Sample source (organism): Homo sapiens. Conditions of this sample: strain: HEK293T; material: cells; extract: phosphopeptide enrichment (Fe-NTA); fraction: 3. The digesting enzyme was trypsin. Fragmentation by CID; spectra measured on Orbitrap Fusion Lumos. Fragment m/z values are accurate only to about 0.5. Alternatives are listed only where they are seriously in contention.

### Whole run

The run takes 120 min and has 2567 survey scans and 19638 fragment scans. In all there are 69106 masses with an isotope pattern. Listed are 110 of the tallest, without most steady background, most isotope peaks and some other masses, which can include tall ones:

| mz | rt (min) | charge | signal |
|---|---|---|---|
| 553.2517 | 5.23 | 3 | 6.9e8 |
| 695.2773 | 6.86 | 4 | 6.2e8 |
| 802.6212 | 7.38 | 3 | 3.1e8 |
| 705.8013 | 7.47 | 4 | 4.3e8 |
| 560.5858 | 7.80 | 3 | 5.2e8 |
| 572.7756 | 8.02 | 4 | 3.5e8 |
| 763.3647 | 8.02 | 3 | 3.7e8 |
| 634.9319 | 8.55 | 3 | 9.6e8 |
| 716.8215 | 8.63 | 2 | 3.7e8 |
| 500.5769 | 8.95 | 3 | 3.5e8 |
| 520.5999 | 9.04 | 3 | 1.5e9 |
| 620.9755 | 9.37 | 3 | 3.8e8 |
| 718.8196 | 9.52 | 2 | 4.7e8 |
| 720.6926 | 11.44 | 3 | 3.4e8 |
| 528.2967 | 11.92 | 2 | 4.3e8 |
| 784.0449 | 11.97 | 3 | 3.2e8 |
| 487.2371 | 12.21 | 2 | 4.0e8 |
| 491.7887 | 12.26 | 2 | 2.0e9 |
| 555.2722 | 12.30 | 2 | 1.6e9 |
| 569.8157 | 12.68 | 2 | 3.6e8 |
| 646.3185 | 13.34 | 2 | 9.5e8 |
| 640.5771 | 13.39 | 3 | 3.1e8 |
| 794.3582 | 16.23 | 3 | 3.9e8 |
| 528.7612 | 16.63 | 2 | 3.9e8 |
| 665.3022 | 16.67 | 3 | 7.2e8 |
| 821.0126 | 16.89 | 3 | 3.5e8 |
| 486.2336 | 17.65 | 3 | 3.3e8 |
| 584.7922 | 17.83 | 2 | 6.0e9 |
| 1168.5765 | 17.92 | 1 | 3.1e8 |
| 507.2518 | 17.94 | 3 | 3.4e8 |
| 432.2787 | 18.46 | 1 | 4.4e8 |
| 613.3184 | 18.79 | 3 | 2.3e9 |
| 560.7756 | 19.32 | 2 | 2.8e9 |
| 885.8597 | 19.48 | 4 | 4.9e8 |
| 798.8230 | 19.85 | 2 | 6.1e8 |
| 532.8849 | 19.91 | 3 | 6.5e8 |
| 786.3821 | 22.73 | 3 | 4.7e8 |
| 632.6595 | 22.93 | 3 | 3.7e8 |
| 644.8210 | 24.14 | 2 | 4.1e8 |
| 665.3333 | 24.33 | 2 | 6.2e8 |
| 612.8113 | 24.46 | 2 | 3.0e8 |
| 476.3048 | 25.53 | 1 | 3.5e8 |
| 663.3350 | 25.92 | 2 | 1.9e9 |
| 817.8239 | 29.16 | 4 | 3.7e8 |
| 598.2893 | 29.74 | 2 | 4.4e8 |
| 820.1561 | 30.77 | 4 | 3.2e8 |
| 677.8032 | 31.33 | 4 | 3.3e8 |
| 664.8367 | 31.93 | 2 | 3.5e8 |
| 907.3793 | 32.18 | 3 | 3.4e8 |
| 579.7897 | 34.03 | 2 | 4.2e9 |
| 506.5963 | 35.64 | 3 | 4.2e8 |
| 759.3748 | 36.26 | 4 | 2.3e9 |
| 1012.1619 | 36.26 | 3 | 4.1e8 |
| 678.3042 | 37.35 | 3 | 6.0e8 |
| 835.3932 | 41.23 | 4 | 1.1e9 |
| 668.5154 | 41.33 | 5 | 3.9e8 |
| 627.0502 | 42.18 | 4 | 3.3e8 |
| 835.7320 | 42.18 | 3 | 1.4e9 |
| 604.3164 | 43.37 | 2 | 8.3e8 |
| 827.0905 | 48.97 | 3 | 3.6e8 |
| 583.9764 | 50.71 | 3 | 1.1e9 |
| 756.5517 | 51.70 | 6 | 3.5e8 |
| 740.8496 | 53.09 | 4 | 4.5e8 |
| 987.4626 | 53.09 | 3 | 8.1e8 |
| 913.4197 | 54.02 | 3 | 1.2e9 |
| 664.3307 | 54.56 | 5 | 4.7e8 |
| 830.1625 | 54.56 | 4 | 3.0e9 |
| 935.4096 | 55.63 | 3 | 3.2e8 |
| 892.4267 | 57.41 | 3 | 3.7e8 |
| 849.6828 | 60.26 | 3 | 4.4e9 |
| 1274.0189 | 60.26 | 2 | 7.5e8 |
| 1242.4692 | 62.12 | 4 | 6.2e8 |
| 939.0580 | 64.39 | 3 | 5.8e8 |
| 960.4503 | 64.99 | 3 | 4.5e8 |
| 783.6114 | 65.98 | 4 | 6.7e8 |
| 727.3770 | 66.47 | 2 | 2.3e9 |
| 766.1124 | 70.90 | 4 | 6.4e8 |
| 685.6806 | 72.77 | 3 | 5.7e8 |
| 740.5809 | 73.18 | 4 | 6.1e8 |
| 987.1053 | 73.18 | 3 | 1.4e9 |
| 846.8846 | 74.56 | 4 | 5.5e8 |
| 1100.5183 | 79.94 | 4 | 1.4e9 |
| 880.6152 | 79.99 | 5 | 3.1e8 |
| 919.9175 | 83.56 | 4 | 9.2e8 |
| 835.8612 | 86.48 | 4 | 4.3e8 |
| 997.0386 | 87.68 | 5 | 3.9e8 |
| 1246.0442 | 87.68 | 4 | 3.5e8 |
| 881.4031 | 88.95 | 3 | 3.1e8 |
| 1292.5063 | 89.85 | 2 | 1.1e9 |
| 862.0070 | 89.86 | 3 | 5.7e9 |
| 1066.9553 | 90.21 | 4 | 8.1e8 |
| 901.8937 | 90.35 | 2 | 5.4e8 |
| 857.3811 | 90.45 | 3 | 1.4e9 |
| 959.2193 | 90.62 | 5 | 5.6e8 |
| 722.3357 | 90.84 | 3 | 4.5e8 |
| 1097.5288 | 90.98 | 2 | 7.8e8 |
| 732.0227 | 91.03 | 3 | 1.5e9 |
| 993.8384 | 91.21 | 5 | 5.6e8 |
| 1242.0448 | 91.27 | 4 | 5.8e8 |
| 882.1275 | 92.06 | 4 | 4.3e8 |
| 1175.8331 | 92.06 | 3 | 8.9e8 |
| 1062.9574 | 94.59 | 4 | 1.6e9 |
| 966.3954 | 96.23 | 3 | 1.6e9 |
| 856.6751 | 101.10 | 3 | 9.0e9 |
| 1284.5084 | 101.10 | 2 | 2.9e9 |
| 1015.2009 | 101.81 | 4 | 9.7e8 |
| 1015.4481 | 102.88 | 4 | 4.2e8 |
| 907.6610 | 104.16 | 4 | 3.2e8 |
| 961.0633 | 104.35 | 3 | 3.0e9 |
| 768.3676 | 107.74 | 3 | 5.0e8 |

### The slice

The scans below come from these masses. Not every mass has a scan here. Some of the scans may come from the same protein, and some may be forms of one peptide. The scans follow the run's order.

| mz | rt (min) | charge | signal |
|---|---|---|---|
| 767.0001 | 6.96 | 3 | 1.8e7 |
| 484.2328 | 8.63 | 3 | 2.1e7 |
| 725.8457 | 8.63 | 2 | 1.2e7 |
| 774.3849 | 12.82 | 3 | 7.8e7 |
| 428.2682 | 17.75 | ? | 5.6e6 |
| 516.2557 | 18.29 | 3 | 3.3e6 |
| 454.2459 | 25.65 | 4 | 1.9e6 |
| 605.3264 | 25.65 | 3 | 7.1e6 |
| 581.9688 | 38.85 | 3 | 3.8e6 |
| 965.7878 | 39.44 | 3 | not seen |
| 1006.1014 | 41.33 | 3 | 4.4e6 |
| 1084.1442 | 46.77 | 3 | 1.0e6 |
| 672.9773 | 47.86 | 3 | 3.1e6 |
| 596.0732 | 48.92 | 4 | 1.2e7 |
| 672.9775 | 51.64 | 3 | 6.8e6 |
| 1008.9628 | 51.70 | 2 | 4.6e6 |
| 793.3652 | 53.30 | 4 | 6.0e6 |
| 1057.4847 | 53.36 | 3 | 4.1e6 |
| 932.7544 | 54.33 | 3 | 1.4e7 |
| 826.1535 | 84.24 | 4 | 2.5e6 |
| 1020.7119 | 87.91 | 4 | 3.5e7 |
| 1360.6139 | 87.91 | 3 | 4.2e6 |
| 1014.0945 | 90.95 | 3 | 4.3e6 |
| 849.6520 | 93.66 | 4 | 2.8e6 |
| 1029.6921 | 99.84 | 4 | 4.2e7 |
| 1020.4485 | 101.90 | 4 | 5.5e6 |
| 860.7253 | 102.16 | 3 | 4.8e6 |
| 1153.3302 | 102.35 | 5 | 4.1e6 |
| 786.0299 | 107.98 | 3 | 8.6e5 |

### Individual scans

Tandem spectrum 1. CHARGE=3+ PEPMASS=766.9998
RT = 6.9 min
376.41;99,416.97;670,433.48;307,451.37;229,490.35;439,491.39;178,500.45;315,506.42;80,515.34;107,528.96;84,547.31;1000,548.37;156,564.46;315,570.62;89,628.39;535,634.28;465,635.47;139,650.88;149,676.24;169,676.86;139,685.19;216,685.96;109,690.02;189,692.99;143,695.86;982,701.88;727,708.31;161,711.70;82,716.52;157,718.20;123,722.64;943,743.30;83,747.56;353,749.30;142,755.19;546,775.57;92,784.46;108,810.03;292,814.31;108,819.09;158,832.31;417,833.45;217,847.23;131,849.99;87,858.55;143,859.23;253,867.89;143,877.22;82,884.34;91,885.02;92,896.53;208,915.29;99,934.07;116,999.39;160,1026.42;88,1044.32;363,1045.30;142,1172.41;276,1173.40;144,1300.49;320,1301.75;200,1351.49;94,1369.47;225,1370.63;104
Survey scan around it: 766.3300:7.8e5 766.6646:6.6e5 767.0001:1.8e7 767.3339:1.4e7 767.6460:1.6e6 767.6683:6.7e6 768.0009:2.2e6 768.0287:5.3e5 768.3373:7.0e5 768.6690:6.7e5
Best candidate: [TMT6plex]-SQS[Phospho]SDTEQQS[Phospho]PTSGGGK[TMT6plex] (45%) / [TMT6plex]-SQSS[Phospho]DTEQQS[Phospho]PTSGGGK[TMT6plex] (35%) / [TMT6plex]-S[Phospho]QSSDTEQQS[Phospho]PTSGGGK[TMT6plex] (15%)
The doubt is over which residue is modified.
From: Eukaryotic translation initiation factor 4B (EIF4B, P23588)
Peak labels (first sequence): 376.41: y1, 433.48: y2, 490.35: y3, 547.31: y4, 634.28: y5, 832.31: y7, 999.39: y8, 500.45: y8++, 564.46: y9++, 628.39: y10++, 692.99: y11++, 743.30: y12++, 814.31: b5, 915.29: b6, 1044.32: b7, 1172.41: b8, 1300.49: b9, 650.88: b9++, 877.22: b13++, 934.07: b15++, 451.37: y8-H3PO4++, 515.34: y9-H3PO4++, 1026.42: b7-H2O, 1369.47: b10-H3PO4, 685.19: b10-H3PO4++, 784.46: b12-H3PO4++, 867.89: b13-H2O++, 896.53: b14-H2O++, 885.02: b15-H3PO4++, 416.97: y7++ or a2, 491.39: y3 13C, 548.37: y4 13C, 635.47: y5 13C, 1045.30: b7 13C, 1173.40: b8 13C, 1370.63: b10-H3PO4 13C

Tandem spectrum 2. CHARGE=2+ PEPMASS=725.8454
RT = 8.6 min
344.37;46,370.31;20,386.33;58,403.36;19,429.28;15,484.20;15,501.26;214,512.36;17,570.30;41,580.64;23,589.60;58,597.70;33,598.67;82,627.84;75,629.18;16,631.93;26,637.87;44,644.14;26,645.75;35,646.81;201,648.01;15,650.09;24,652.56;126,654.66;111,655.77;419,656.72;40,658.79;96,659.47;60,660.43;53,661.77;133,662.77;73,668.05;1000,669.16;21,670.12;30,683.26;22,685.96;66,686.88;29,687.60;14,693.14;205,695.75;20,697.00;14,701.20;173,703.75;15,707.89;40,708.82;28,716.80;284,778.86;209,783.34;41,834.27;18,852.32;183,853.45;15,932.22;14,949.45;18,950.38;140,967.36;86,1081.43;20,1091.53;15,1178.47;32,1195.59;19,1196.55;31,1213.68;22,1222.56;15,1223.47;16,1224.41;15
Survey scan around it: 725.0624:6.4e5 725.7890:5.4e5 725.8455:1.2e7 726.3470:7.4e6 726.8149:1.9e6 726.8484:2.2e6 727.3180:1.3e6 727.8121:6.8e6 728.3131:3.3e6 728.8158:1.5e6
Best candidate: [TMT6plex]-RDS[Phospho]LGTYSSR (85%) / [TMT6plex]-RDSLGT[Phospho]YSSR (5%)
The doubt is over which residue is modified.
From: 182 kDa tankyrase-1-binding protein (TNKS1BP1, Q9C0C2)
Peak labels (first sequence): 783.34: y7, 950.38: y8, 386.33: b1, 501.26: b2, 668.05: b3, 852.32: y8-H3PO4, 967.36: y9-H3PO4, 570.30: b3-H3PO4, 683.26: b4-H3PO4, 1091.53: b8-H3PO4, 1178.47: b9-H3PO4, 716.80: p-H2O++, 669.16: b3 13C, 853.45: y8-H3PO4 13C

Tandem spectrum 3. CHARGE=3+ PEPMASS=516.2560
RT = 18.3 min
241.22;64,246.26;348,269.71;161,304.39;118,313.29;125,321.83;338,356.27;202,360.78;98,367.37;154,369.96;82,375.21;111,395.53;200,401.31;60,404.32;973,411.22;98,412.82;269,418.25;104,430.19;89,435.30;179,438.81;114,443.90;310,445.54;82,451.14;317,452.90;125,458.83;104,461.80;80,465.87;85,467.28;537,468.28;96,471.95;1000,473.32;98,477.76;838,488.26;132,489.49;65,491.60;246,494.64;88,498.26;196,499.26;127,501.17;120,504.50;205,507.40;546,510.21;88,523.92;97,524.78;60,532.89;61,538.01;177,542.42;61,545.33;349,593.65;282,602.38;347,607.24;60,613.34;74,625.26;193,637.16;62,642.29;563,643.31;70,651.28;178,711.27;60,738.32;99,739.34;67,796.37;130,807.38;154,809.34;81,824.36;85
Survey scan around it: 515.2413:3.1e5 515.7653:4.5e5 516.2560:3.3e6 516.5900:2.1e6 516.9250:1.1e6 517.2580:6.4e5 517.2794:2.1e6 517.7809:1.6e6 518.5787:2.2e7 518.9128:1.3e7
Best candidate: [TMT6plex]-HNGSLS[Phospho]PGLEAR (99%)
From: 182 kDa tankyrase-1-binding protein (TNKS1BP1, Q9C0C2)
Peak labels: 246.26: y2, 375.21: y3, 488.26: y4, 545.33: y5, 642.29: y6, 321.83: y6++, 809.34: y7, 461.80: y8++, 367.37: b1, 241.22: b2++, 269.71: b3++, 625.26: b4, 738.32: b5, 369.96: b5++, 651.28: b10++, 711.27: y7-H3PO4, 412.82: y8-H3PO4++, 607.24: b4-H2O, 807.38: b6-H3PO4, 404.32: b6-H3PO4++, 602.38: b10-H3PO4++, 643.31: y6 13C

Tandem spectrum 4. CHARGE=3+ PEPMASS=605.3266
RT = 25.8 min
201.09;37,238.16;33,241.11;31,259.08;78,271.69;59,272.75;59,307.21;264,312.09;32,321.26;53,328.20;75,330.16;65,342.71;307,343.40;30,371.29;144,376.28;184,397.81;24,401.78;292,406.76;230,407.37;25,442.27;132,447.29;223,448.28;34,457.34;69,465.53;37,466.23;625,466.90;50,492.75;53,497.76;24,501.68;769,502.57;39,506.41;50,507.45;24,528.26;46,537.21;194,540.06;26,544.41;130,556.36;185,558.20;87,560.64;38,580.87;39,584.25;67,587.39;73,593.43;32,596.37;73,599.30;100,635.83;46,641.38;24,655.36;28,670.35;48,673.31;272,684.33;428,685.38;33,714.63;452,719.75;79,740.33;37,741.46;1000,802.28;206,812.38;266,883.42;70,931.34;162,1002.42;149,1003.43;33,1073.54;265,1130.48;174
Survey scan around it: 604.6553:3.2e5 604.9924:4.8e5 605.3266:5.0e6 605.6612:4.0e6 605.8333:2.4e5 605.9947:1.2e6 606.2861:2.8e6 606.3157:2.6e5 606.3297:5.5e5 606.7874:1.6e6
Best candidate: [TMT6plex]-GDVTAEEAAGAS[Dehydrated]PAK[TMT6plex] (90%)
From: MARCKS-related protein (MARCKSL1, P49006)
Peak labels: 376.28: y1, 447.29: y2, 544.41: y3, 272.75: y3++, 307.21: y4++, 684.33: y5, 342.71: y5++, 741.46: y6, 371.29: y6++, 812.38: y7, 406.76: y7++, 883.42: y8, 442.27: y8++, 673.31: b5, 802.28: b6, 401.78: b6++, 931.34: b7, 466.23: b7++, 1002.42: b8, 501.68: b8++, 1073.54: b9, 537.21: b9++, 1130.48: b10, 635.83: b12++, 719.75: b14++, 596.37: y4-NH3, 584.25: b4-H2O, 655.36: b5-H2O, 259.08: a1, 599.30: p-H2O+++, 448.28: y2 13C, 685.38: y5 13C, 1003.43: b8 13C

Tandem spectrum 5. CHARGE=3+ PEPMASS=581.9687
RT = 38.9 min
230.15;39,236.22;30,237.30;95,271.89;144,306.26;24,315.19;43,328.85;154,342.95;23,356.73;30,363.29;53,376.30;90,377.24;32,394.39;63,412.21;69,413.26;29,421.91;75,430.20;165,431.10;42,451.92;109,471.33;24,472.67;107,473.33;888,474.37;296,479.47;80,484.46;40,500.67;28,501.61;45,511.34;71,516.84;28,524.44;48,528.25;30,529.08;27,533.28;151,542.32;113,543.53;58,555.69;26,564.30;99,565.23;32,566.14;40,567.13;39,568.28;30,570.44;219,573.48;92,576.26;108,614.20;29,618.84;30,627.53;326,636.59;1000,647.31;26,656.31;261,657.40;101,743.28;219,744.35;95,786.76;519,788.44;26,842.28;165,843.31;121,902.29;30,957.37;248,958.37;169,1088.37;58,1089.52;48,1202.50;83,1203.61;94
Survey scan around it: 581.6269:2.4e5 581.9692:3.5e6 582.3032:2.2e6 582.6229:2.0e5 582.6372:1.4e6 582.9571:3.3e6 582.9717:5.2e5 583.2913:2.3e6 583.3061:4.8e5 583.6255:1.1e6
Best candidate: [TMT6plex]-AEPSEVDMNS[Dehydrated]PK[TMT6plex] (90%)
From: Nucleolar RNA helicase 2 (DDX21, Q9NR30)
Peak labels: 376.30: y1, 473.33: y2, 237.30: y2++, 542.32: y3, 271.89: y3++, 656.31: y4, 328.85: y4++, 902.29: y6, 451.92: y6++, 430.20: b2, 614.20: b4, 743.28: b5, 842.28: b6, 957.37: b7, 479.47: b7++, 1088.37: b8, 1202.50: b9, 636.59: b10++, 412.21: b2-H2O, 627.53: b10-H2O++, 576.26: p-H2O+++, 377.24: y1 13C, 431.10: b2 13C, 474.37: y2 13C, 657.40: y4 13C, 744.35: b5 13C, 958.37: b7 13C, 1089.52: b8 13C

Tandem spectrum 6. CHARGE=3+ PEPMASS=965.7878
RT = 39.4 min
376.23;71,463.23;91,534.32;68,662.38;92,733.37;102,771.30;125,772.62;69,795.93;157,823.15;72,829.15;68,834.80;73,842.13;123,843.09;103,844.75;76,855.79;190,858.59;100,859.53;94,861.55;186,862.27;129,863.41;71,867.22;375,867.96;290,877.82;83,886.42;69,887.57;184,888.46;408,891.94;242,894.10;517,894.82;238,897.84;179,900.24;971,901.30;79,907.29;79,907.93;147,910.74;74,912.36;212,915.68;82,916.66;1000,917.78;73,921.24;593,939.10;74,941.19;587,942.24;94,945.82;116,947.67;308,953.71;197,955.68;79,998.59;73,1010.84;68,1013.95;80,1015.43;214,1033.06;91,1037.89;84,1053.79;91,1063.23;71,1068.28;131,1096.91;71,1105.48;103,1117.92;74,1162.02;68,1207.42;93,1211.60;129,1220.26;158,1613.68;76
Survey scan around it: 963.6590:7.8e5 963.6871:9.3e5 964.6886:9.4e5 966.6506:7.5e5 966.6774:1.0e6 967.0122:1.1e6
Best candidate: [TMT6plex]-QPSNDSAS[Phospho]VELNHTENEAQASK[TMT6plex] as its M+1 isotope (70%) / [TMT6plex]-QPSNDS[Phospho]ASVELNHTEN[Deamidated]EAQASK[TMT6plex] (15%) / [TMT6plex]-QPSNDS[Phospho]ASVELNHTENEAQASK[TMT6plex] as its M+1 isotope (10%)
From: Protein NPAT (NPAT, Q14207)
Peak labels (first sequence): 376.23: y1, 463.23: y2, 534.32: y3, 662.38: y4, 733.37: y5, 862.27: y6, 1105.48: y8, 900.24: y14++, 771.30: b5, 858.59: b6, 912.36: b7-NH3, 998.59: b8-H3PO4, 795.93: b13-H3PO4++, 886.42: b14-H2O++, 910.74: b15-H3PO4++, 1068.28: b18-H3PO4++, 1220.26: y21-H3PO4++ or y20++, 863.41: y6 13C

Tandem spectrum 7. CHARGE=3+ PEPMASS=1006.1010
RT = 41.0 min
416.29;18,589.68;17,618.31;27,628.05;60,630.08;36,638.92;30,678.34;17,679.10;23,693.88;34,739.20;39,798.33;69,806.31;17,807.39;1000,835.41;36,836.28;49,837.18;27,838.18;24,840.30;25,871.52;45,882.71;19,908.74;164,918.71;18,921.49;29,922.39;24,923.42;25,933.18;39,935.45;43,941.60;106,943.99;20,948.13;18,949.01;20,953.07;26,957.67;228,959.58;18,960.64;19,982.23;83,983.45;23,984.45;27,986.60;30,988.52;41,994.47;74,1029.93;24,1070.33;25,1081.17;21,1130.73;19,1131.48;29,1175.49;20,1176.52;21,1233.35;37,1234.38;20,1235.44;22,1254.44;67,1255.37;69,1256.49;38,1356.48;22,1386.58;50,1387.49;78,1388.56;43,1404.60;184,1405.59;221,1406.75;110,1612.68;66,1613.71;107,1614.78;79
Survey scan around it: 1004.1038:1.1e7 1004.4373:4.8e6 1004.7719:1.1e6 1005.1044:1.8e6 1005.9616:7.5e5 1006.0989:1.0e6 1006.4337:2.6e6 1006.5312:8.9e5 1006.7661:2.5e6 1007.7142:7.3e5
Best candidate: [TMT6plex]-SSS[Phospho]SVTTSETQPC[Carbamidomethyl]TPSSSDYSDLQR (25%) / [TMT6plex]-SS[Phospho]SSVTTSETQPC[Carbamidomethyl]TPSSSDYSDLQR (25%) / [TMT6plex]-S[Phospho]SSSVTTSETQPC[Carbamidomethyl]TPSSSDYSDLQR (20%) / [TMT6plex]-SSSS[Phospho]VTTSETQPC[Carbamidomethyl]TPSSSDYSDLQR (15%)
The doubt is over which residue is modified.
From: Vasodilator-stimulated phosphoprotein (VASP, P50552)
Peak labels (first sequence): 416.29: y3, 618.31: y5, 1070.33: y9, 1254.44: y11, 1612.68: y14, 1175.49: b9, 1404.60: b11, 840.30: b6-H2O, 941.60: b7-H2O, 1386.58: b11-H2O, 1387.49: b11-NH3, 1388.56: b11-NH3 13C

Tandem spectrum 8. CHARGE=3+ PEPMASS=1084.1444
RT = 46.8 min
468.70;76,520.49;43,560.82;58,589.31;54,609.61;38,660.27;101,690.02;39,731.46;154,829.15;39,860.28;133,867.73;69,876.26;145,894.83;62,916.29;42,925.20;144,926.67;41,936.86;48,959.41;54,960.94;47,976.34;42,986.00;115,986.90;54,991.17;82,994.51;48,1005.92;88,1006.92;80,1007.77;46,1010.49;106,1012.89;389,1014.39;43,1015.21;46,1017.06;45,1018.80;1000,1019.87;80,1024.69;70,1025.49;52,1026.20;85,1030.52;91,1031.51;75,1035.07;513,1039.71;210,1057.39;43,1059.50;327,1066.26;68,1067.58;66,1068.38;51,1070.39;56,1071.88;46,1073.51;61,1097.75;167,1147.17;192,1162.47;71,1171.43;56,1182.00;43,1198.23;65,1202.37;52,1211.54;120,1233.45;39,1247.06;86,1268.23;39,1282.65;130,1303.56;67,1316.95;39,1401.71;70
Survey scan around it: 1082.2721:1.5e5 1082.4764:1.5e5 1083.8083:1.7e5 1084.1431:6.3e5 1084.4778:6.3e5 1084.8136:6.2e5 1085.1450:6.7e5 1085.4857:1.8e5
Best candidate: [TMT6plex]-SK[TMT6plex]FDS[Phospho]DEEEEDTENVEAAS[Phospho]SGK[TMT6plex] (50%) / [TMT6plex]-S[Phospho]K[TMT6plex]FDSDEEEEDTENVEAAS[Phospho]SGK[TMT6plex] (30%) / [TMT6plex]-SK[TMT6plex]FDS[Phospho]DEEEEDTENVEAASS[Phospho]GK[TMT6plex] (10%) / [TMT6plex]-S[Phospho]K[TMT6plex]FDSDEEEEDTENVEAASS[Phospho]GK[TMT6plex] (5%)
The doubt is over which residue is modified.
From: Arginine/serine-rich protein PNISR (PNISR, Q8TF01)
Peak labels (first sequence): 1057.39: y8, 1171.43: y9, 1401.71: y11, 1017.06: y16++, 925.20: b11++, 1097.75: b14++, 1147.17: b15++, 1211.54: b16++, 1247.06: b17++, 589.31: y4-H3PO4, 660.27: y5-H3PO4, 731.46: y6-H3PO4, 860.28: y7-H3PO4, 959.41: y8-H3PO4, 1073.51: y9-H3PO4, 560.82: b6-H3PO4++, 690.02: b8-H3PO4++, 876.26: b11-H3PO4++, 1162.47: b16-H3PO4++, 1198.23: b17-H3PO4++, 1233.45: b18-H3PO4++, 1316.95: b19-H3PO4++, 1282.65: b18++ or y10-H2O

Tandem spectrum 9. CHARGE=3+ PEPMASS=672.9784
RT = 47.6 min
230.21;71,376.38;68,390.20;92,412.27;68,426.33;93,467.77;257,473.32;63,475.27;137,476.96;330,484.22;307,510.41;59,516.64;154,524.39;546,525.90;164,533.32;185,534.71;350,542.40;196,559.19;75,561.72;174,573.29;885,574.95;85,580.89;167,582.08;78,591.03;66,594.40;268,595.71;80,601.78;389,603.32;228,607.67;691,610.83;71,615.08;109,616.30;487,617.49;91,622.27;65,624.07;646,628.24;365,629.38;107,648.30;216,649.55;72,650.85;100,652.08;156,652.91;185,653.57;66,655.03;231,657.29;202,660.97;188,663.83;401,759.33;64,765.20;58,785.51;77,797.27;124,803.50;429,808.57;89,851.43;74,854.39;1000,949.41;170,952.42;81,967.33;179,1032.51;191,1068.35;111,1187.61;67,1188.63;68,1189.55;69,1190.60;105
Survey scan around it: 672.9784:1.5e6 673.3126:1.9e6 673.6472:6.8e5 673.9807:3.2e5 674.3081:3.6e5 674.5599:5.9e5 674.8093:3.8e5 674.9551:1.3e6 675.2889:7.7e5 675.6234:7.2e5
Best candidate: [TMT6plex]-ASSPS[Phospho]PLTIGT[Phospho]PESQR (75%) / [TMT6plex]-ASS[Phospho]PSPLTIGT[Phospho]PESQR (15%)
The doubt is over which residue is modified.
From: mRNA-decapping enzyme 1A (DCP1A, Q9NPI6)
Peak labels (first sequence): 390.20: y3, 616.30: y5, 797.27: y6, 854.39: y7, 967.33: y8, 484.22: y8++, 1068.35: y9, 534.71: y9++, 475.27: b3, 949.41: b7, 610.83: b10++, 542.40: y10-H3PO4++, 851.43: b7-H3PO4, 1032.51: b8-H2O, 476.96: b8-H3PO4++, 533.32: b9-H3PO4++, 573.29: b9-H2O++, 561.72: b10-H3PO4++, 601.78: b10-H2O++, 525.90: b8++ or y9-H2O++, 617.49: y5 13C

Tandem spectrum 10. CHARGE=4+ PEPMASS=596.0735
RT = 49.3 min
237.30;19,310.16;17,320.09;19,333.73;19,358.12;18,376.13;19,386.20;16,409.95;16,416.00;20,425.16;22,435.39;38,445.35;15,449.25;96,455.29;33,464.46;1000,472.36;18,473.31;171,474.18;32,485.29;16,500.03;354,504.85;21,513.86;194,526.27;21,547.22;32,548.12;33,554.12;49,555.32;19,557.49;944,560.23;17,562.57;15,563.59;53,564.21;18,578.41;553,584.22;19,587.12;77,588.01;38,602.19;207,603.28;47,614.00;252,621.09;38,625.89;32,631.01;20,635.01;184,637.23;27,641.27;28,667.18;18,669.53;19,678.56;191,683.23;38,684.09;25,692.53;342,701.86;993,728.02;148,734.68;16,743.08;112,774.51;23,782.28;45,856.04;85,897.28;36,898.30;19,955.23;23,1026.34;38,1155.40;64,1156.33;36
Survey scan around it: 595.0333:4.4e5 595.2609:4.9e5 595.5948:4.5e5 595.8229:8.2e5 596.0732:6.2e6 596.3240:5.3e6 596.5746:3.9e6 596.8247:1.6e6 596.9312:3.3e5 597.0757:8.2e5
Best candidate: [TMT6plex]-NEEPS[Dehydrated]EEEIDAPK[TMT6plex]PK[TMT6plex] (70%) / [TMT6plex]-NEEPSE[Dehydrated]EEIDAPK[TMT6plex]PK[TMT6plex] (5%) / [TMT6plex]-NE[Dehydrated]EPSEEEIDAPK[TMT6plex]PK[TMT6plex] (5%)
The doubt is over which residue is modified.
From: Nucleolar RNA helicase 2 (DDX21, Q9NR30)
Peak labels (first sequence): 473.31: y2, 464.46: y4++, 500.03: y5++, 557.49: y6++, 614.00: y7++, 678.56: y8++, 743.08: y9++, 602.19: b3, 897.28: b6, 449.25: b6++, 1026.34: b7, 513.86: b7++, 1155.40: b8, 578.41: b8++, 635.01: b9++, 692.53: b10++, 728.02: b11++, 625.89: b9-H2O++, 683.23: b10-H2O++, 474.18: y2 13C, 603.28: b3 13C, 898.30: b6 13C, 1156.33: b8 13C

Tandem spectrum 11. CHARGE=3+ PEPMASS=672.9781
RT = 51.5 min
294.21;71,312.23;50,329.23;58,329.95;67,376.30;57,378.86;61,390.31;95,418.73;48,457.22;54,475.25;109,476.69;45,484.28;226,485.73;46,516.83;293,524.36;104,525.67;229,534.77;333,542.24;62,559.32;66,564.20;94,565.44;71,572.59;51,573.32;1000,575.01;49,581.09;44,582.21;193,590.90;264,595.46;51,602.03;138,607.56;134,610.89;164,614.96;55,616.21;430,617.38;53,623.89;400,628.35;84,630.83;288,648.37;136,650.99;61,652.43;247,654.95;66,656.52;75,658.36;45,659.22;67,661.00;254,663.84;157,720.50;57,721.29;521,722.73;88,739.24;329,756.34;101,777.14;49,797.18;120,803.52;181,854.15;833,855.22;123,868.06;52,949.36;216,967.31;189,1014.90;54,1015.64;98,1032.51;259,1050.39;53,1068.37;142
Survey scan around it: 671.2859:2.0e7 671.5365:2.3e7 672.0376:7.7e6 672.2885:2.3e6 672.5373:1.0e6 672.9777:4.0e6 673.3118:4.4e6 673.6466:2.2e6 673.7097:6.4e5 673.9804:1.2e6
Best candidate: [TMT6plex]-ASSPS[Phospho]PLTIGT[Phospho]PESQR (50%) / [TMT6plex]-ASS[Phospho]PSPLTIGT[Phospho]PESQR (40%) / [TMT6plex]-AS[Phospho]SPSPLTIGT[Phospho]PESQR (10%)
The doubt is over which residue is modified.
From: mRNA-decapping enzyme 1A (DCP1A, Q9NPI6)
Peak labels (first sequence): 616.21: y5, 797.18: y6, 854.15: y7, 967.31: y8, 484.28: y8++, 1068.37: y9, 534.77: y9++, 739.24: b5, 949.36: b7, 1050.39: b8, 610.89: b10++, 756.34: y7-H3PO4, 485.73: y9-H3PO4++, 542.24: y10-H3PO4++, 630.83: y11-H2O++, 722.73: y13-H3PO4++, 457.22: b3-H2O, 721.29: b5-H2O, 476.69: b8-H3PO4++, 516.83: b8-H2O++, 573.32: b9-H2O++, 652.43: b11-H3PO4++, 525.67: b8++ or y9-H2O++, 582.21: b9++ or y10-H2O++, 617.38: y5 13C, 855.22: y7 13C

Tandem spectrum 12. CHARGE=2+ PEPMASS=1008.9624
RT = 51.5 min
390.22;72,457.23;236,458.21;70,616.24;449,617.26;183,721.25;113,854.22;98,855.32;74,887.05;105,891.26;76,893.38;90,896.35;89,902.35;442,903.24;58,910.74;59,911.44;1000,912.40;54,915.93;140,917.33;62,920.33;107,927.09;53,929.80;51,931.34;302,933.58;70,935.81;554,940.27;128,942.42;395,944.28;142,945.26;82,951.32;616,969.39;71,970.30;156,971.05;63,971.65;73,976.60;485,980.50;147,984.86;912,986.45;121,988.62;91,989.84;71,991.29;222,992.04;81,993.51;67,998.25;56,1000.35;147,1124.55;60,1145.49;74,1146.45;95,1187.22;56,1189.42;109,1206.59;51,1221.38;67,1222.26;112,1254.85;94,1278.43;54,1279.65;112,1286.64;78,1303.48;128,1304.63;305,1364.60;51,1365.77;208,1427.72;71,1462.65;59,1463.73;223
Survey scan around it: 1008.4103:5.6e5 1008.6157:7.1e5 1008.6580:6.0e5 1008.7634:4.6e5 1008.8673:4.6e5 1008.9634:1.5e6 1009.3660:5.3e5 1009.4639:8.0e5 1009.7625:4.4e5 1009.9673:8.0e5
Best candidate: [TMT6plex]-ASS[Phospho]PS[Phospho]PLTIGTPESQR (45%) / [TMT6plex]-ASS[Phospho]PSPLTIGT[Phospho]PESQR (35%) / [TMT6plex]-AS[Phospho]SPS[Phospho]PLTIGTPESQR (5%) / [TMT6plex]-AS[Phospho]SPSPLTIGT[Phospho]PESQR (5%)
The doubt is over which residue is modified.
From: mRNA-decapping enzyme 1A (DCP1A, Q9NPI6)
Peak labels (first sequence): 390.22: y3, 616.24: y5, 988.62: y9, 1365.77: y12, 1462.65: y13, 1364.60: y13-H3PO4, 457.23: b3-H3PO4, 721.25: b5-H3PO4, 931.34: b7-H3PO4, 1145.49: b9-H3PO4, 1303.48: b11-H3PO4, 458.21: b3-H3PO4 13C, 617.26: y5 13C

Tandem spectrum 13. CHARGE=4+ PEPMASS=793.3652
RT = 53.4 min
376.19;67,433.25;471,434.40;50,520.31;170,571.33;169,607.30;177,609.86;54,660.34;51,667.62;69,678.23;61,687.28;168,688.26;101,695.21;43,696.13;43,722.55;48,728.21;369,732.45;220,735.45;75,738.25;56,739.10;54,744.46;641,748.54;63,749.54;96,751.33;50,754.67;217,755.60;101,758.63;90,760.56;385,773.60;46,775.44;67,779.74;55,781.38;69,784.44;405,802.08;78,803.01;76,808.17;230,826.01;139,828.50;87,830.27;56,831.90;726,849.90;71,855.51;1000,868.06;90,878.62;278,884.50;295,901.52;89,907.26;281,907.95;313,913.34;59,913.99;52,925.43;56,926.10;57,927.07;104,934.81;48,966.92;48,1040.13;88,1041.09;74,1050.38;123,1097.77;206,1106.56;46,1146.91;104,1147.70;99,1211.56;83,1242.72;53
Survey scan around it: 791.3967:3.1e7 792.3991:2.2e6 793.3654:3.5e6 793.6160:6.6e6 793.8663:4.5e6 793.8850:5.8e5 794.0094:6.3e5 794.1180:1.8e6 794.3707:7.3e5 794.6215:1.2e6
Best candidate: [TMT6plex]-SK[TMT6plex]FDS[Phospho]DEEEEDTENVEAASSGK[TMT6plex] (85%) / [TMT6plex]-S[Phospho]K[TMT6plex]FDSDEEEEDTENVEAASSGK[TMT6plex] (10%)
The doubt is over which residue is modified.
From: Arginine/serine-rich protein PNISR (PNISR, Q8TF01)
Peak labels (first sequence): 376.19: y1, 433.25: y2, 520.31: y3, 607.30: y4, 678.23: y5, 749.54: y6, 878.62: y7, 609.86: b6++, 868.06: b10++, 925.43: b11++, 1097.77: b14++, 1146.91: b15++, 1211.56: b16++, 660.34: y5-H2O, 732.45: y6-NH3, 754.67: b9-H3PO4++, 927.07: b12-H3PO4++, 434.40: y2 13C

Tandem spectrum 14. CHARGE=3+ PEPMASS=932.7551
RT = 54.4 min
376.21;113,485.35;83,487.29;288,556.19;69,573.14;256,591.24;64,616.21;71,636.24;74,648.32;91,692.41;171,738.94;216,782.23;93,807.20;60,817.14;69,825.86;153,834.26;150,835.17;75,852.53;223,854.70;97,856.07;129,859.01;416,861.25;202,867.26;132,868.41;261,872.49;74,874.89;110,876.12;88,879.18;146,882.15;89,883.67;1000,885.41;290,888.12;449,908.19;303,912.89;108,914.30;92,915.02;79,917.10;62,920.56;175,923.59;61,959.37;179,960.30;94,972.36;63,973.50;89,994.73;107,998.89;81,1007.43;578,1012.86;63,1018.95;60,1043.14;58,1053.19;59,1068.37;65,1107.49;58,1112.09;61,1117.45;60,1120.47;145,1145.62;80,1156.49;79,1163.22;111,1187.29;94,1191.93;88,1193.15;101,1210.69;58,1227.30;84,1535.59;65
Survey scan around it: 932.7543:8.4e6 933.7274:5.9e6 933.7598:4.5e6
Best candidate: [TMT6plex]-RDDIEDGDSMISSAT[Phospho]SDTGSAK[TMT6plex] (40%) / [TMT6plex]-RDDIEDGDSMISSATS[Phospho]DTGSAK[TMT6plex] (35%) / [TMT6plex]-RDDIEDGDSMISS[Phospho]ATSDTGSAK[TMT6plex] (15%)
The doubt is over which residue is modified.
From: Protein polybromo-1 (PBRM1, Q86U86)
Peak labels (first sequence): 376.21: y1, 591.24: y4, 692.41: y5, 883.67: y15++, 912.89: y16++, 616.21: b3, 973.50: b6, 487.29: b6++, 1145.62: b8, 738.94: b11++, 782.23: b12++, 825.86: b13++, 861.25: b14++, 1053.19: b17++, 874.89: y15-H2O++, 852.53: b14-H2O++, 1117.45: a8

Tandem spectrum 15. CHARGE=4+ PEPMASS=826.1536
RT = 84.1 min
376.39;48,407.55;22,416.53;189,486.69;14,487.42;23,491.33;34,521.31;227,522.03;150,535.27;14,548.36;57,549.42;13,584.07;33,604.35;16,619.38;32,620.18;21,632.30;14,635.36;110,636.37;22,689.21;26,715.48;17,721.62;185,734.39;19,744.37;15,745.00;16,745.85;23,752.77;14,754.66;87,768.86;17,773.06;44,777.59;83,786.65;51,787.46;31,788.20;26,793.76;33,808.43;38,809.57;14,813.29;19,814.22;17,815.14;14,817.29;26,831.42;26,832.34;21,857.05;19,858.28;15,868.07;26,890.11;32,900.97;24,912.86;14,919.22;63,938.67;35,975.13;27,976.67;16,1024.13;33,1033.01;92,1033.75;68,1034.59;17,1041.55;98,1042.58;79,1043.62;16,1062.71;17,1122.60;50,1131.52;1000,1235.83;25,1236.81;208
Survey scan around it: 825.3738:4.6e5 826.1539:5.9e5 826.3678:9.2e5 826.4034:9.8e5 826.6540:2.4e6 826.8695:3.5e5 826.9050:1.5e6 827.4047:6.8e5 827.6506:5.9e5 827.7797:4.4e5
Best candidate: [TMT6plex]-GPRT[Phospho]PPGPPPPDDDEDDPVPLPVSGDK[TMT6plex] (99%)
From: Protein virilizer homolog (VIRMA, Q69YN4)
Peak labels: 376.39: y1, 491.33: y2, 548.36: y3, 635.36: y4, 831.42: y6, 416.53: y6++, 1041.55: y8, 521.31: y8++, 619.38: y10++, 721.62: b4, 1033.01: b17++, 1235.83: b22-H3PO4++, 549.42: y3 13C, 636.37: y4 13C, 1042.58: y8 13C

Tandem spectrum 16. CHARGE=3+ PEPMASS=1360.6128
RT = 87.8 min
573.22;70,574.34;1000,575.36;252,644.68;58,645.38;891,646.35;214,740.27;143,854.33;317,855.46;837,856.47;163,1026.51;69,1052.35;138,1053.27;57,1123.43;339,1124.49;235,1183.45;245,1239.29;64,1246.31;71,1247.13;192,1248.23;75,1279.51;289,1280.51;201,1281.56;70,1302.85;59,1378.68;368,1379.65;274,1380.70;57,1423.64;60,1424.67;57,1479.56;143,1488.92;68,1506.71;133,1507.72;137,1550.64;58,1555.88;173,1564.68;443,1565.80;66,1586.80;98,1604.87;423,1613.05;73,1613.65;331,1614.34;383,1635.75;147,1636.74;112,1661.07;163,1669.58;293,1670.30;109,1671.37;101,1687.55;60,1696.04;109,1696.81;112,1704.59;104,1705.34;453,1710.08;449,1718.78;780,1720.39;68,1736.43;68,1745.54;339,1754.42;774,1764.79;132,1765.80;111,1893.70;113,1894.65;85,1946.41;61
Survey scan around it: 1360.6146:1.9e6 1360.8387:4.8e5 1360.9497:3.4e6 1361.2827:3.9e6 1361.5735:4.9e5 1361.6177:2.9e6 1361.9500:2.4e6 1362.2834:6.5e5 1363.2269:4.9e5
Best candidate: [TMT6plex]-YM[Oxidation]AENPTAGVVQEEEEDNLEYDS[Phospho]DGNPIAPTK[TMT6plex] (98%)
From: ATP-dependent RNA helicase DDX42 (DDX42, Q86XP3)
Peak labels: 574.34: y3, 645.38: y4, 855.46: y6, 1026.51: y8, 1423.64: y11, 1586.80: y12, 1479.56: y24++, 1613.65: y27++, 740.27: b4, 854.33: b5, 1052.35: b7, 1123.43: b8, 1279.51: b10, 1378.68: b11, 1506.71: b12, 1635.75: b13, 1764.79: b14, 1893.70: b15, 1183.45: b19++, 1302.85: y21-H3PO4++, 1669.58: b28-H3PO4++, 1704.59: b29-H3PO4++, 575.36: y3 13C, 646.35: y4 13C, 856.47: y6 13C, 1053.27: b7 13C, 1124.49: b8 13C, 1280.51: b10 13C, 1379.65: b11 13C, 1424.67: y11 13C, 1636.74: b13 13C, 1765.80: b14 13C, 1894.65: b15 13C

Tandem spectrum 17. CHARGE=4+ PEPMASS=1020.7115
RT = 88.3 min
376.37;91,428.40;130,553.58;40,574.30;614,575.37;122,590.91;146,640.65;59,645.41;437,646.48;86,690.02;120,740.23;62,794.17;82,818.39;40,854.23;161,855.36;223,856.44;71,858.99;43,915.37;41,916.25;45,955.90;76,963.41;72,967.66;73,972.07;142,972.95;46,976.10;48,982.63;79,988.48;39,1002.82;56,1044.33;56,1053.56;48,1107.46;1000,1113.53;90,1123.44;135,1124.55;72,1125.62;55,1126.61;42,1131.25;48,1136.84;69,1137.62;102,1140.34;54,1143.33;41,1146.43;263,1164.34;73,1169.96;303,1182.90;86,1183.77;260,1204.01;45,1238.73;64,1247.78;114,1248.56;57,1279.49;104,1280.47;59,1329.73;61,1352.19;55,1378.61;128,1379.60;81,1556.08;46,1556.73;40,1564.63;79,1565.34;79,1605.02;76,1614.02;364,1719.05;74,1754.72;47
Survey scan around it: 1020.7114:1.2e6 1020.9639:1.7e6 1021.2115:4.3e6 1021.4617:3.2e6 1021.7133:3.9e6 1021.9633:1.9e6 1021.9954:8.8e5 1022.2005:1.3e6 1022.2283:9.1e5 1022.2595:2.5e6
Same neutral mass as scan 16, at another charge and at about the same time. Recurring here: that scan's b5, b8, b10, b11, y3, y4, y6 and y27++.
Best candidate: [TMT6plex]-YM[Oxidation]AENPTAGVVQEEEEDNLEYDS[Phospho]DGNPIAPTK[TMT6plex] (80%) / [TMT6plex]-YM[Oxidation]AENPTAGVVQEEEEDNLEY[Phospho]DSDGNPIAPTK[TMT6plex] (10%)
The doubt is over which residue is modified.
From: ATP-dependent RNA helicase DDX42 (DDX42, Q86XP3)
Peak labels (first sequence): 376.37: y1, 574.30: y3, 645.41: y4, 855.36: y6, 428.40: y6++, 794.17: y12++, 972.07: y15++, 1614.02: y27++, 740.23: b4, 854.23: b5, 1123.44: b8, 590.91: b9++, 1279.49: b10, 1378.61: b11, 690.02: b11++, 1182.90: b19++, 1247.78: b20++, 575.37: y3 13C, 646.48: y4 13C, 856.44: y6 13C, 1280.47: b10 13C, 1379.60: b11 13C

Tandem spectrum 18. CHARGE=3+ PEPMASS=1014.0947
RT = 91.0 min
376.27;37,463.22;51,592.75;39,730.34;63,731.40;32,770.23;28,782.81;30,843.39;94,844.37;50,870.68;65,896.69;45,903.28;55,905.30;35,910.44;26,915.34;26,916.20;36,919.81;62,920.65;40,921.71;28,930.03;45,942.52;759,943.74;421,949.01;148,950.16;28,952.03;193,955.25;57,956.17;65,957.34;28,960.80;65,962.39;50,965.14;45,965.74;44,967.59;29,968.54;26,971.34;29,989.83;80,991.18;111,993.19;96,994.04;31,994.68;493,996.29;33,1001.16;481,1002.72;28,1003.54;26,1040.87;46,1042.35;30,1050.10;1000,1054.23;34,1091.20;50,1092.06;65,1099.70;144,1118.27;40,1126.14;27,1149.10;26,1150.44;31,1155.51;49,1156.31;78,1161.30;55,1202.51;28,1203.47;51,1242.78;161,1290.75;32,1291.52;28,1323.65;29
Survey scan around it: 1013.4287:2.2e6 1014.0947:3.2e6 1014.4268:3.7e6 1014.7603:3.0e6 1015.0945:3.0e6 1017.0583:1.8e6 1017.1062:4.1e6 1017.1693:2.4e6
Best candidate: [TMT6plex]-LNSSVLVPYGAES[Phospho]S[Phospho]EDS[Phospho]DEESK[TMT6plex] (55%) / [TMT6plex]-LNSSVLVPYGAES[Phospho]S[Phospho]EDSDEES[Phospho]K[TMT6plex] (20%)
The doubt is over which residue is modified.
From: Ubiquitin carboxyl-terminal hydrolase 42 (USP42, Q9H9J4), if the peptide is right
Peak labels (first sequence): 376.27: y1, 463.22: y2, 1118.27: y7, 919.81: y13++, 1001.16: y14++, 1050.10: y15++, 1099.70: y16++, 843.39: b6, 942.52: b7, 1202.51: b9, 905.30: y6-H3PO4, 952.03: y14-H3PO4++, 993.19: y14-NH3++, 1242.78: b10-NH3, 844.37: b6 13C

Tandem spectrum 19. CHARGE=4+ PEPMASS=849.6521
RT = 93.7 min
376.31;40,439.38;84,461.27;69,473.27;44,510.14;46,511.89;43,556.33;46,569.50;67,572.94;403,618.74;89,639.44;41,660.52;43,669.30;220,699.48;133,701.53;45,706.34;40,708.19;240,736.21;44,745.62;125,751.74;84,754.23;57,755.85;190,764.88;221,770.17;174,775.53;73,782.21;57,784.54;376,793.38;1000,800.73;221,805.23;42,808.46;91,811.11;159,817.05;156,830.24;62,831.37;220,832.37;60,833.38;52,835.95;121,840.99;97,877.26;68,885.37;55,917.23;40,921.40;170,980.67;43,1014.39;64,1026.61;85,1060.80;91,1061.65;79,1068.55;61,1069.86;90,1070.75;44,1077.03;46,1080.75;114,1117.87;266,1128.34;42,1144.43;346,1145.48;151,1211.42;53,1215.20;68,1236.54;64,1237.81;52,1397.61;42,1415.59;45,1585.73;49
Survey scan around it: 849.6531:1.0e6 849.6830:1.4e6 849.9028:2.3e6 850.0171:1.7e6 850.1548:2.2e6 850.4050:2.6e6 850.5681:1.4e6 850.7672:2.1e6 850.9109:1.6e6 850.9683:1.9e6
Best candidate: [TMT6plex]-ATT[Phospho]PQLTDVSEDLDQQSLPSEPEETLSR (50%) / [TMT6plex]-AT[Phospho]TPQLTDVSEDLDQQSLPSEPEETLSR (10%)
The doubt is over which residue is modified.
From: Reticulophagy regulator 2 (RETREG2, Q8NC44), if the peptide is right
Peak labels (first sequence): 831.37: y7, 1144.43: y10, 572.94: y10++, 800.73: y14++, 1080.75: y19++, 808.46: b5, 921.40: b6, 1236.54: b9, 618.74: b9++, 784.54: b12++, 840.99: b13++, 1026.61: b16++, 1069.86: b17++, 1060.80: b17-H2O++, 832.37: y7 13C, 1145.48: y10 13C

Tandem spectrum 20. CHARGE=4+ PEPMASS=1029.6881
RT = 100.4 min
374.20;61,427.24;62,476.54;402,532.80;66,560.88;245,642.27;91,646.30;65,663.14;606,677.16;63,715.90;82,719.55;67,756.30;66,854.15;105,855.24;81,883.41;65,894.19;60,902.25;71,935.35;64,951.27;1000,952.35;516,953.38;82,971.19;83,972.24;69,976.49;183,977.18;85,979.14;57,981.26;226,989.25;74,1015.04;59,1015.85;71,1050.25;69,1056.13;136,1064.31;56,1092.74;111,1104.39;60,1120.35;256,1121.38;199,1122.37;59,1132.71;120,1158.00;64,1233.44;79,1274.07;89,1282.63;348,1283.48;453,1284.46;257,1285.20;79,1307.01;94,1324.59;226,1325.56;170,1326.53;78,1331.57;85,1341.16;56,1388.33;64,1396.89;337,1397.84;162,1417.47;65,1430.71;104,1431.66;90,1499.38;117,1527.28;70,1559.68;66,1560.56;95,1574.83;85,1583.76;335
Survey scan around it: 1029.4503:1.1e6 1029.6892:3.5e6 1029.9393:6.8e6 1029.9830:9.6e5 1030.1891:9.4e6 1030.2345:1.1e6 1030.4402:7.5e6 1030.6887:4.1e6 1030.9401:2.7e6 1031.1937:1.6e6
Best candidate: [TMT6plex]-ANFDEENAYFEDEEEDSSNVDLPYIPAENS[Phospho]PTR (80%) / [TMT6plex]-ANFDEENAYFEDEEEDSSNVDLPYIPAENSPT[Phospho]R (10%)
The doubt is over which residue is modified.
From: ATP-dependent RNA helicase DDX42 (DDX42, Q86XP3)
Peak labels (first sequence): 854.15: y7, 951.27: y8, 476.54: y8++, 1064.31: y9, 532.80: y9++, 1324.59: y11, 663.14: y11++, 719.55: y12++, 883.41: y15++, 1092.74: y19++, 677.16: b4, 935.35: b6, 1120.35: b8, 560.88: b8++, 1283.48: b9, 642.27: b9++, 1430.71: b10, 715.90: b10++, 1559.68: b11, 1132.71: b17++, 1282.63: b20++, 1396.89: b22++, 756.30: y7-H3PO4, 427.24: y8-H3PO4++, 979.14: y18-H3PO4++, 952.35: y8 13C, 1121.38: b8 13C, 1284.46: b9 13C, 1325.56: y11 13C, 1431.66: b10 13C

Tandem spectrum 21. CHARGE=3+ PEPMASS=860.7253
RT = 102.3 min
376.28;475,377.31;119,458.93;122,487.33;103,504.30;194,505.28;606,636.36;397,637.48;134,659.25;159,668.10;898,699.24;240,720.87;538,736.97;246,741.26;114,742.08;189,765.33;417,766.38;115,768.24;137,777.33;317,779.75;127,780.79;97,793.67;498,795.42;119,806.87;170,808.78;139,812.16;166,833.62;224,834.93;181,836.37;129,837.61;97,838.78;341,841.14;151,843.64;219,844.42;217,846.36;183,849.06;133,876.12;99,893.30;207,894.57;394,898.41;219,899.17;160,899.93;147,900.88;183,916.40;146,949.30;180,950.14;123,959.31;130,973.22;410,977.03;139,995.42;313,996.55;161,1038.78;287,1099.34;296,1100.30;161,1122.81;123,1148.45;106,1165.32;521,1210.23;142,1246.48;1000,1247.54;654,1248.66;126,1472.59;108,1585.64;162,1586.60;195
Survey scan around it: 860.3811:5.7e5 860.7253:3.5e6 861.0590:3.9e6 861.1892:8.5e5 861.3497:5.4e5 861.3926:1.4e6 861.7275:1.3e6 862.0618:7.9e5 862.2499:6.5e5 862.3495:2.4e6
Best candidate: [TMT6plex]-LTDS[Phospho]EDEFPEITEEMEK[TMT6plex] (60%) / [TMT6plex]-LT[Phospho]DSEDEFPEITEEMEK[TMT6plex] (40%)
The doubt is over which residue is modified.
From: Sentrin-specific protease 1 (SENP1, Q9P0U3)
Peak labels (first sequence): 376.28: y1, 505.28: y2, 636.36: y3, 765.33: y4, 894.57: y5, 995.42: y6, 668.10: y9++, 741.26: y10++, 1099.34: b7, 1246.48: b8, 1472.59: b10, 736.97: b10++, 1585.64: b11, 793.67: b11++, 973.22: b14++, 487.33: y2-H2O, 1148.45: b8-H3PO4, 834.93: b12-H2O++, 377.31: y1 13C, 637.48: y3 13C, 766.38: y4 13C, 996.55: y6 13C, 1100.30: b7 13C, 1247.54: b8 13C, 1586.60: b11 13C

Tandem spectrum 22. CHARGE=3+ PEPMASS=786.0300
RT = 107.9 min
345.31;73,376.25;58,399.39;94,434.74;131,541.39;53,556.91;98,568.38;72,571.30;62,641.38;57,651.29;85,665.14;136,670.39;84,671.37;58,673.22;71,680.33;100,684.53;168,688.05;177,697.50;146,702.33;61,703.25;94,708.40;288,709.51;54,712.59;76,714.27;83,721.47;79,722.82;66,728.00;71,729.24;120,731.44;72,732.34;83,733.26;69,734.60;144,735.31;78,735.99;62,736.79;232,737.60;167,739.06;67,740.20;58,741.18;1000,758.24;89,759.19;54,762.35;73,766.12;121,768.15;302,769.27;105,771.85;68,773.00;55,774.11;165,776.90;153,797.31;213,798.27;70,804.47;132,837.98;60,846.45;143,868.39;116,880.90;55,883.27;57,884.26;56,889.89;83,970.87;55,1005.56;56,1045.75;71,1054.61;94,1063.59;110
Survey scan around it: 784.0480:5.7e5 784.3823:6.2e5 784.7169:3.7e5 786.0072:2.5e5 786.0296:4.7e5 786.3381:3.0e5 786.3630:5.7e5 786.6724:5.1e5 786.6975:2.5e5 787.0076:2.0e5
Best candidate: [TMT6plex]-NGAVLIADES[Phospho]DPAESMESLV (80%) / [TMT6plex]-NGAVLIADESDPAES[Phospho]MESLV (5%)
The doubt is over which residue is modified.
From: Receptor-type tyrosine-protein phosphatase gamma (PTPRG, P23470)
Peak labels (first sequence): 665.14: y6, 571.30: b4, 868.39: b7, 846.45: b14++, 889.89: b15++, 1063.59: b18++, 970.87: b17-H3PO4++, 1054.61: b18-H2O++, 697.50: b12-H3PO4++ or b11++, 797.31: b6 or b14-H3PO4++

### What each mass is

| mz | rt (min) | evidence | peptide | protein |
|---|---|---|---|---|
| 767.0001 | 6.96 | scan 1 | [TMT6plex]-SQS[Phospho]SDTEQQS[Phospho]PTSGGGK[TMT6plex] (site uncertain) | EIF4B |
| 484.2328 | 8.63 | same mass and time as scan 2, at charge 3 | [TMT6plex]-RDS[Phospho]LGTYSSR (site uncertain) | TNKS1BP1 |
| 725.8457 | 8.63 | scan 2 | [TMT6plex]-RDS[Phospho]LGTYSSR (site uncertain) | TNKS1BP1 |
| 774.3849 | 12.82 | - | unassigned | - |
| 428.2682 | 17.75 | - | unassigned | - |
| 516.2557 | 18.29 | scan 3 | [TMT6plex]-HNGSLS[Phospho]PGLEAR | TNKS1BP1 |
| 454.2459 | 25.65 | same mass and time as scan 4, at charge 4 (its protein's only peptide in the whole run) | [TMT6plex]-GDVTAEEAAGAS[Dehydrated]PAK[TMT6plex] | MARCKSL1 (rests on one peptide) |
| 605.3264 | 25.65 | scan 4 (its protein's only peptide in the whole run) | [TMT6plex]-GDVTAEEAAGAS[Dehydrated]PAK[TMT6plex] | MARCKSL1 (rests on one peptide) |
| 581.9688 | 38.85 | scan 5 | [TMT6plex]-AEPSEVDMNS[Dehydrated]PK[TMT6plex] | DDX21 |
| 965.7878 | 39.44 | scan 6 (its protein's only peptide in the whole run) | [TMT6plex]-QPSNDSAS[Phospho]VELNHTENEAQASK[TMT6plex] as its M+1 isotope (modification uncertain) | NPAT (rests on one peptide) |
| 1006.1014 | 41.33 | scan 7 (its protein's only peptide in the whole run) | [TMT6plex]-SSS[Phospho]SVTTSETQPC[Carbamidomethyl]TPSSSDYSDLQR (site uncertain) | VASP (rests on one peptide) |
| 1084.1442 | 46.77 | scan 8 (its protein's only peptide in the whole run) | [TMT6plex]-SK[TMT6plex]FDS[Phospho]DEEEEDTENVEAAS[Phospho]SGK[TMT6plex] (site uncertain) | PNISR (rests on one peptide) |
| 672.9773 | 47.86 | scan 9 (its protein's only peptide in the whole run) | [TMT6plex]-ASSPS[Phospho]PLTIGT[Phospho]PESQR (site uncertain) | DCP1A (rests on one peptide) |
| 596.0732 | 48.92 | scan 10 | [TMT6plex]-NEEPS[Dehydrated]EEEIDAPK[TMT6plex]PK[TMT6plex] (site uncertain) | DDX21 |
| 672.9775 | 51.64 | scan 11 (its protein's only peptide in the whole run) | [TMT6plex]-ASSPS[Phospho]PLTIGT[Phospho]PESQR (site uncertain) | DCP1A (rests on one peptide) |
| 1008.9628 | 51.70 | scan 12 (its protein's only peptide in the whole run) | [TMT6plex]-ASS[Phospho]PS[Phospho]PLTIGTPESQR (site uncertain) | DCP1A (rests on one peptide) |
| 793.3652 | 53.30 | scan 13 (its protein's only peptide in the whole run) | [TMT6plex]-SK[TMT6plex]FDS[Phospho]DEEEEDTENVEAASSGK[TMT6plex] (site uncertain) | PNISR (rests on one peptide) |
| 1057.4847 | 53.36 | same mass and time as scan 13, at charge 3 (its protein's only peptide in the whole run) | [TMT6plex]-SK[TMT6plex]FDS[Phospho]DEEEEDTENVEAASSGK[TMT6plex] (site uncertain) | PNISR (rests on one peptide) |
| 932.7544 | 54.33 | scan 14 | [TMT6plex]-RDDIEDGDSMISSAT[Phospho]SDTGSAK[TMT6plex] (site uncertain) | PBRM1 |
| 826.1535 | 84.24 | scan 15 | [TMT6plex]-GPRT[Phospho]PPGPPPPDDDEDDPVPLPVSGDK[TMT6plex] | VIRMA |
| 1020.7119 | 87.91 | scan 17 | [TMT6plex]-YM[Oxidation]AENPTAGVVQEEEEDNLEYDS[Phospho]DGNPIAPTK[TMT6plex] (site uncertain) | DDX42 |
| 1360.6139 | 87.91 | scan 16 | [TMT6plex]-YM[Oxidation]AENPTAGVVQEEEEDNLEYDS[Phospho]DGNPIAPTK[TMT6plex] | DDX42 |
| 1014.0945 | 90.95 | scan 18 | [TMT6plex]-LNSSVLVPYGAES[Phospho]S[Phospho]EDS[Phospho]DEESK[TMT6plex] (uncertain) | USP42, if the peptide is right |
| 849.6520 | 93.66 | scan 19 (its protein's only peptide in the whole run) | [TMT6plex]-ATT[Phospho]PQLTDVSEDLDQQSLPSEPEETLSR (only a guess) | RETREG2, if the peptide is right (rests on one peptide) |
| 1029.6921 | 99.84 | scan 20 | [TMT6plex]-ANFDEENAYFEDEEEDSSNVDLPYIPAENS[Phospho]PTR (site uncertain) | DDX42 |
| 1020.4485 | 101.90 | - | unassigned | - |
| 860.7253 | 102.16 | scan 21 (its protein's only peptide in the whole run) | [TMT6plex]-LTDS[Phospho]EDEFPEITEEMEK[TMT6plex] (site uncertain) | SENP1 (rests on one peptide) |
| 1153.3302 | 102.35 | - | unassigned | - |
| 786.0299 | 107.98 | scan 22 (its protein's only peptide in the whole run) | [TMT6plex]-NGAVLIADES[Phospho]DPAESMESLV (site uncertain) | PTPRG (rests on one peptide) |

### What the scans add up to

- Scans 2 and 3: 2 peptides of 182 kDa tankyrase-1-binding protein (TNKS1BP1, Q9C0C2). These scans cover residues 870-879 and 1380-1391 of its 1729 residues.
- Scans 5 and 10: 2 peptides of Nucleolar RNA helicase 2 (DDX21, Q9NR30). These scans cover residues 62-73 and 117-131 of its 783 residues.
- Scans 16, 17 and 20: 2 peptides of ATP-dependent RNA helicase DDX42 (DDX42, Q86XP3). These scans cover residues 67-99 and 163-194 of its 938 residues.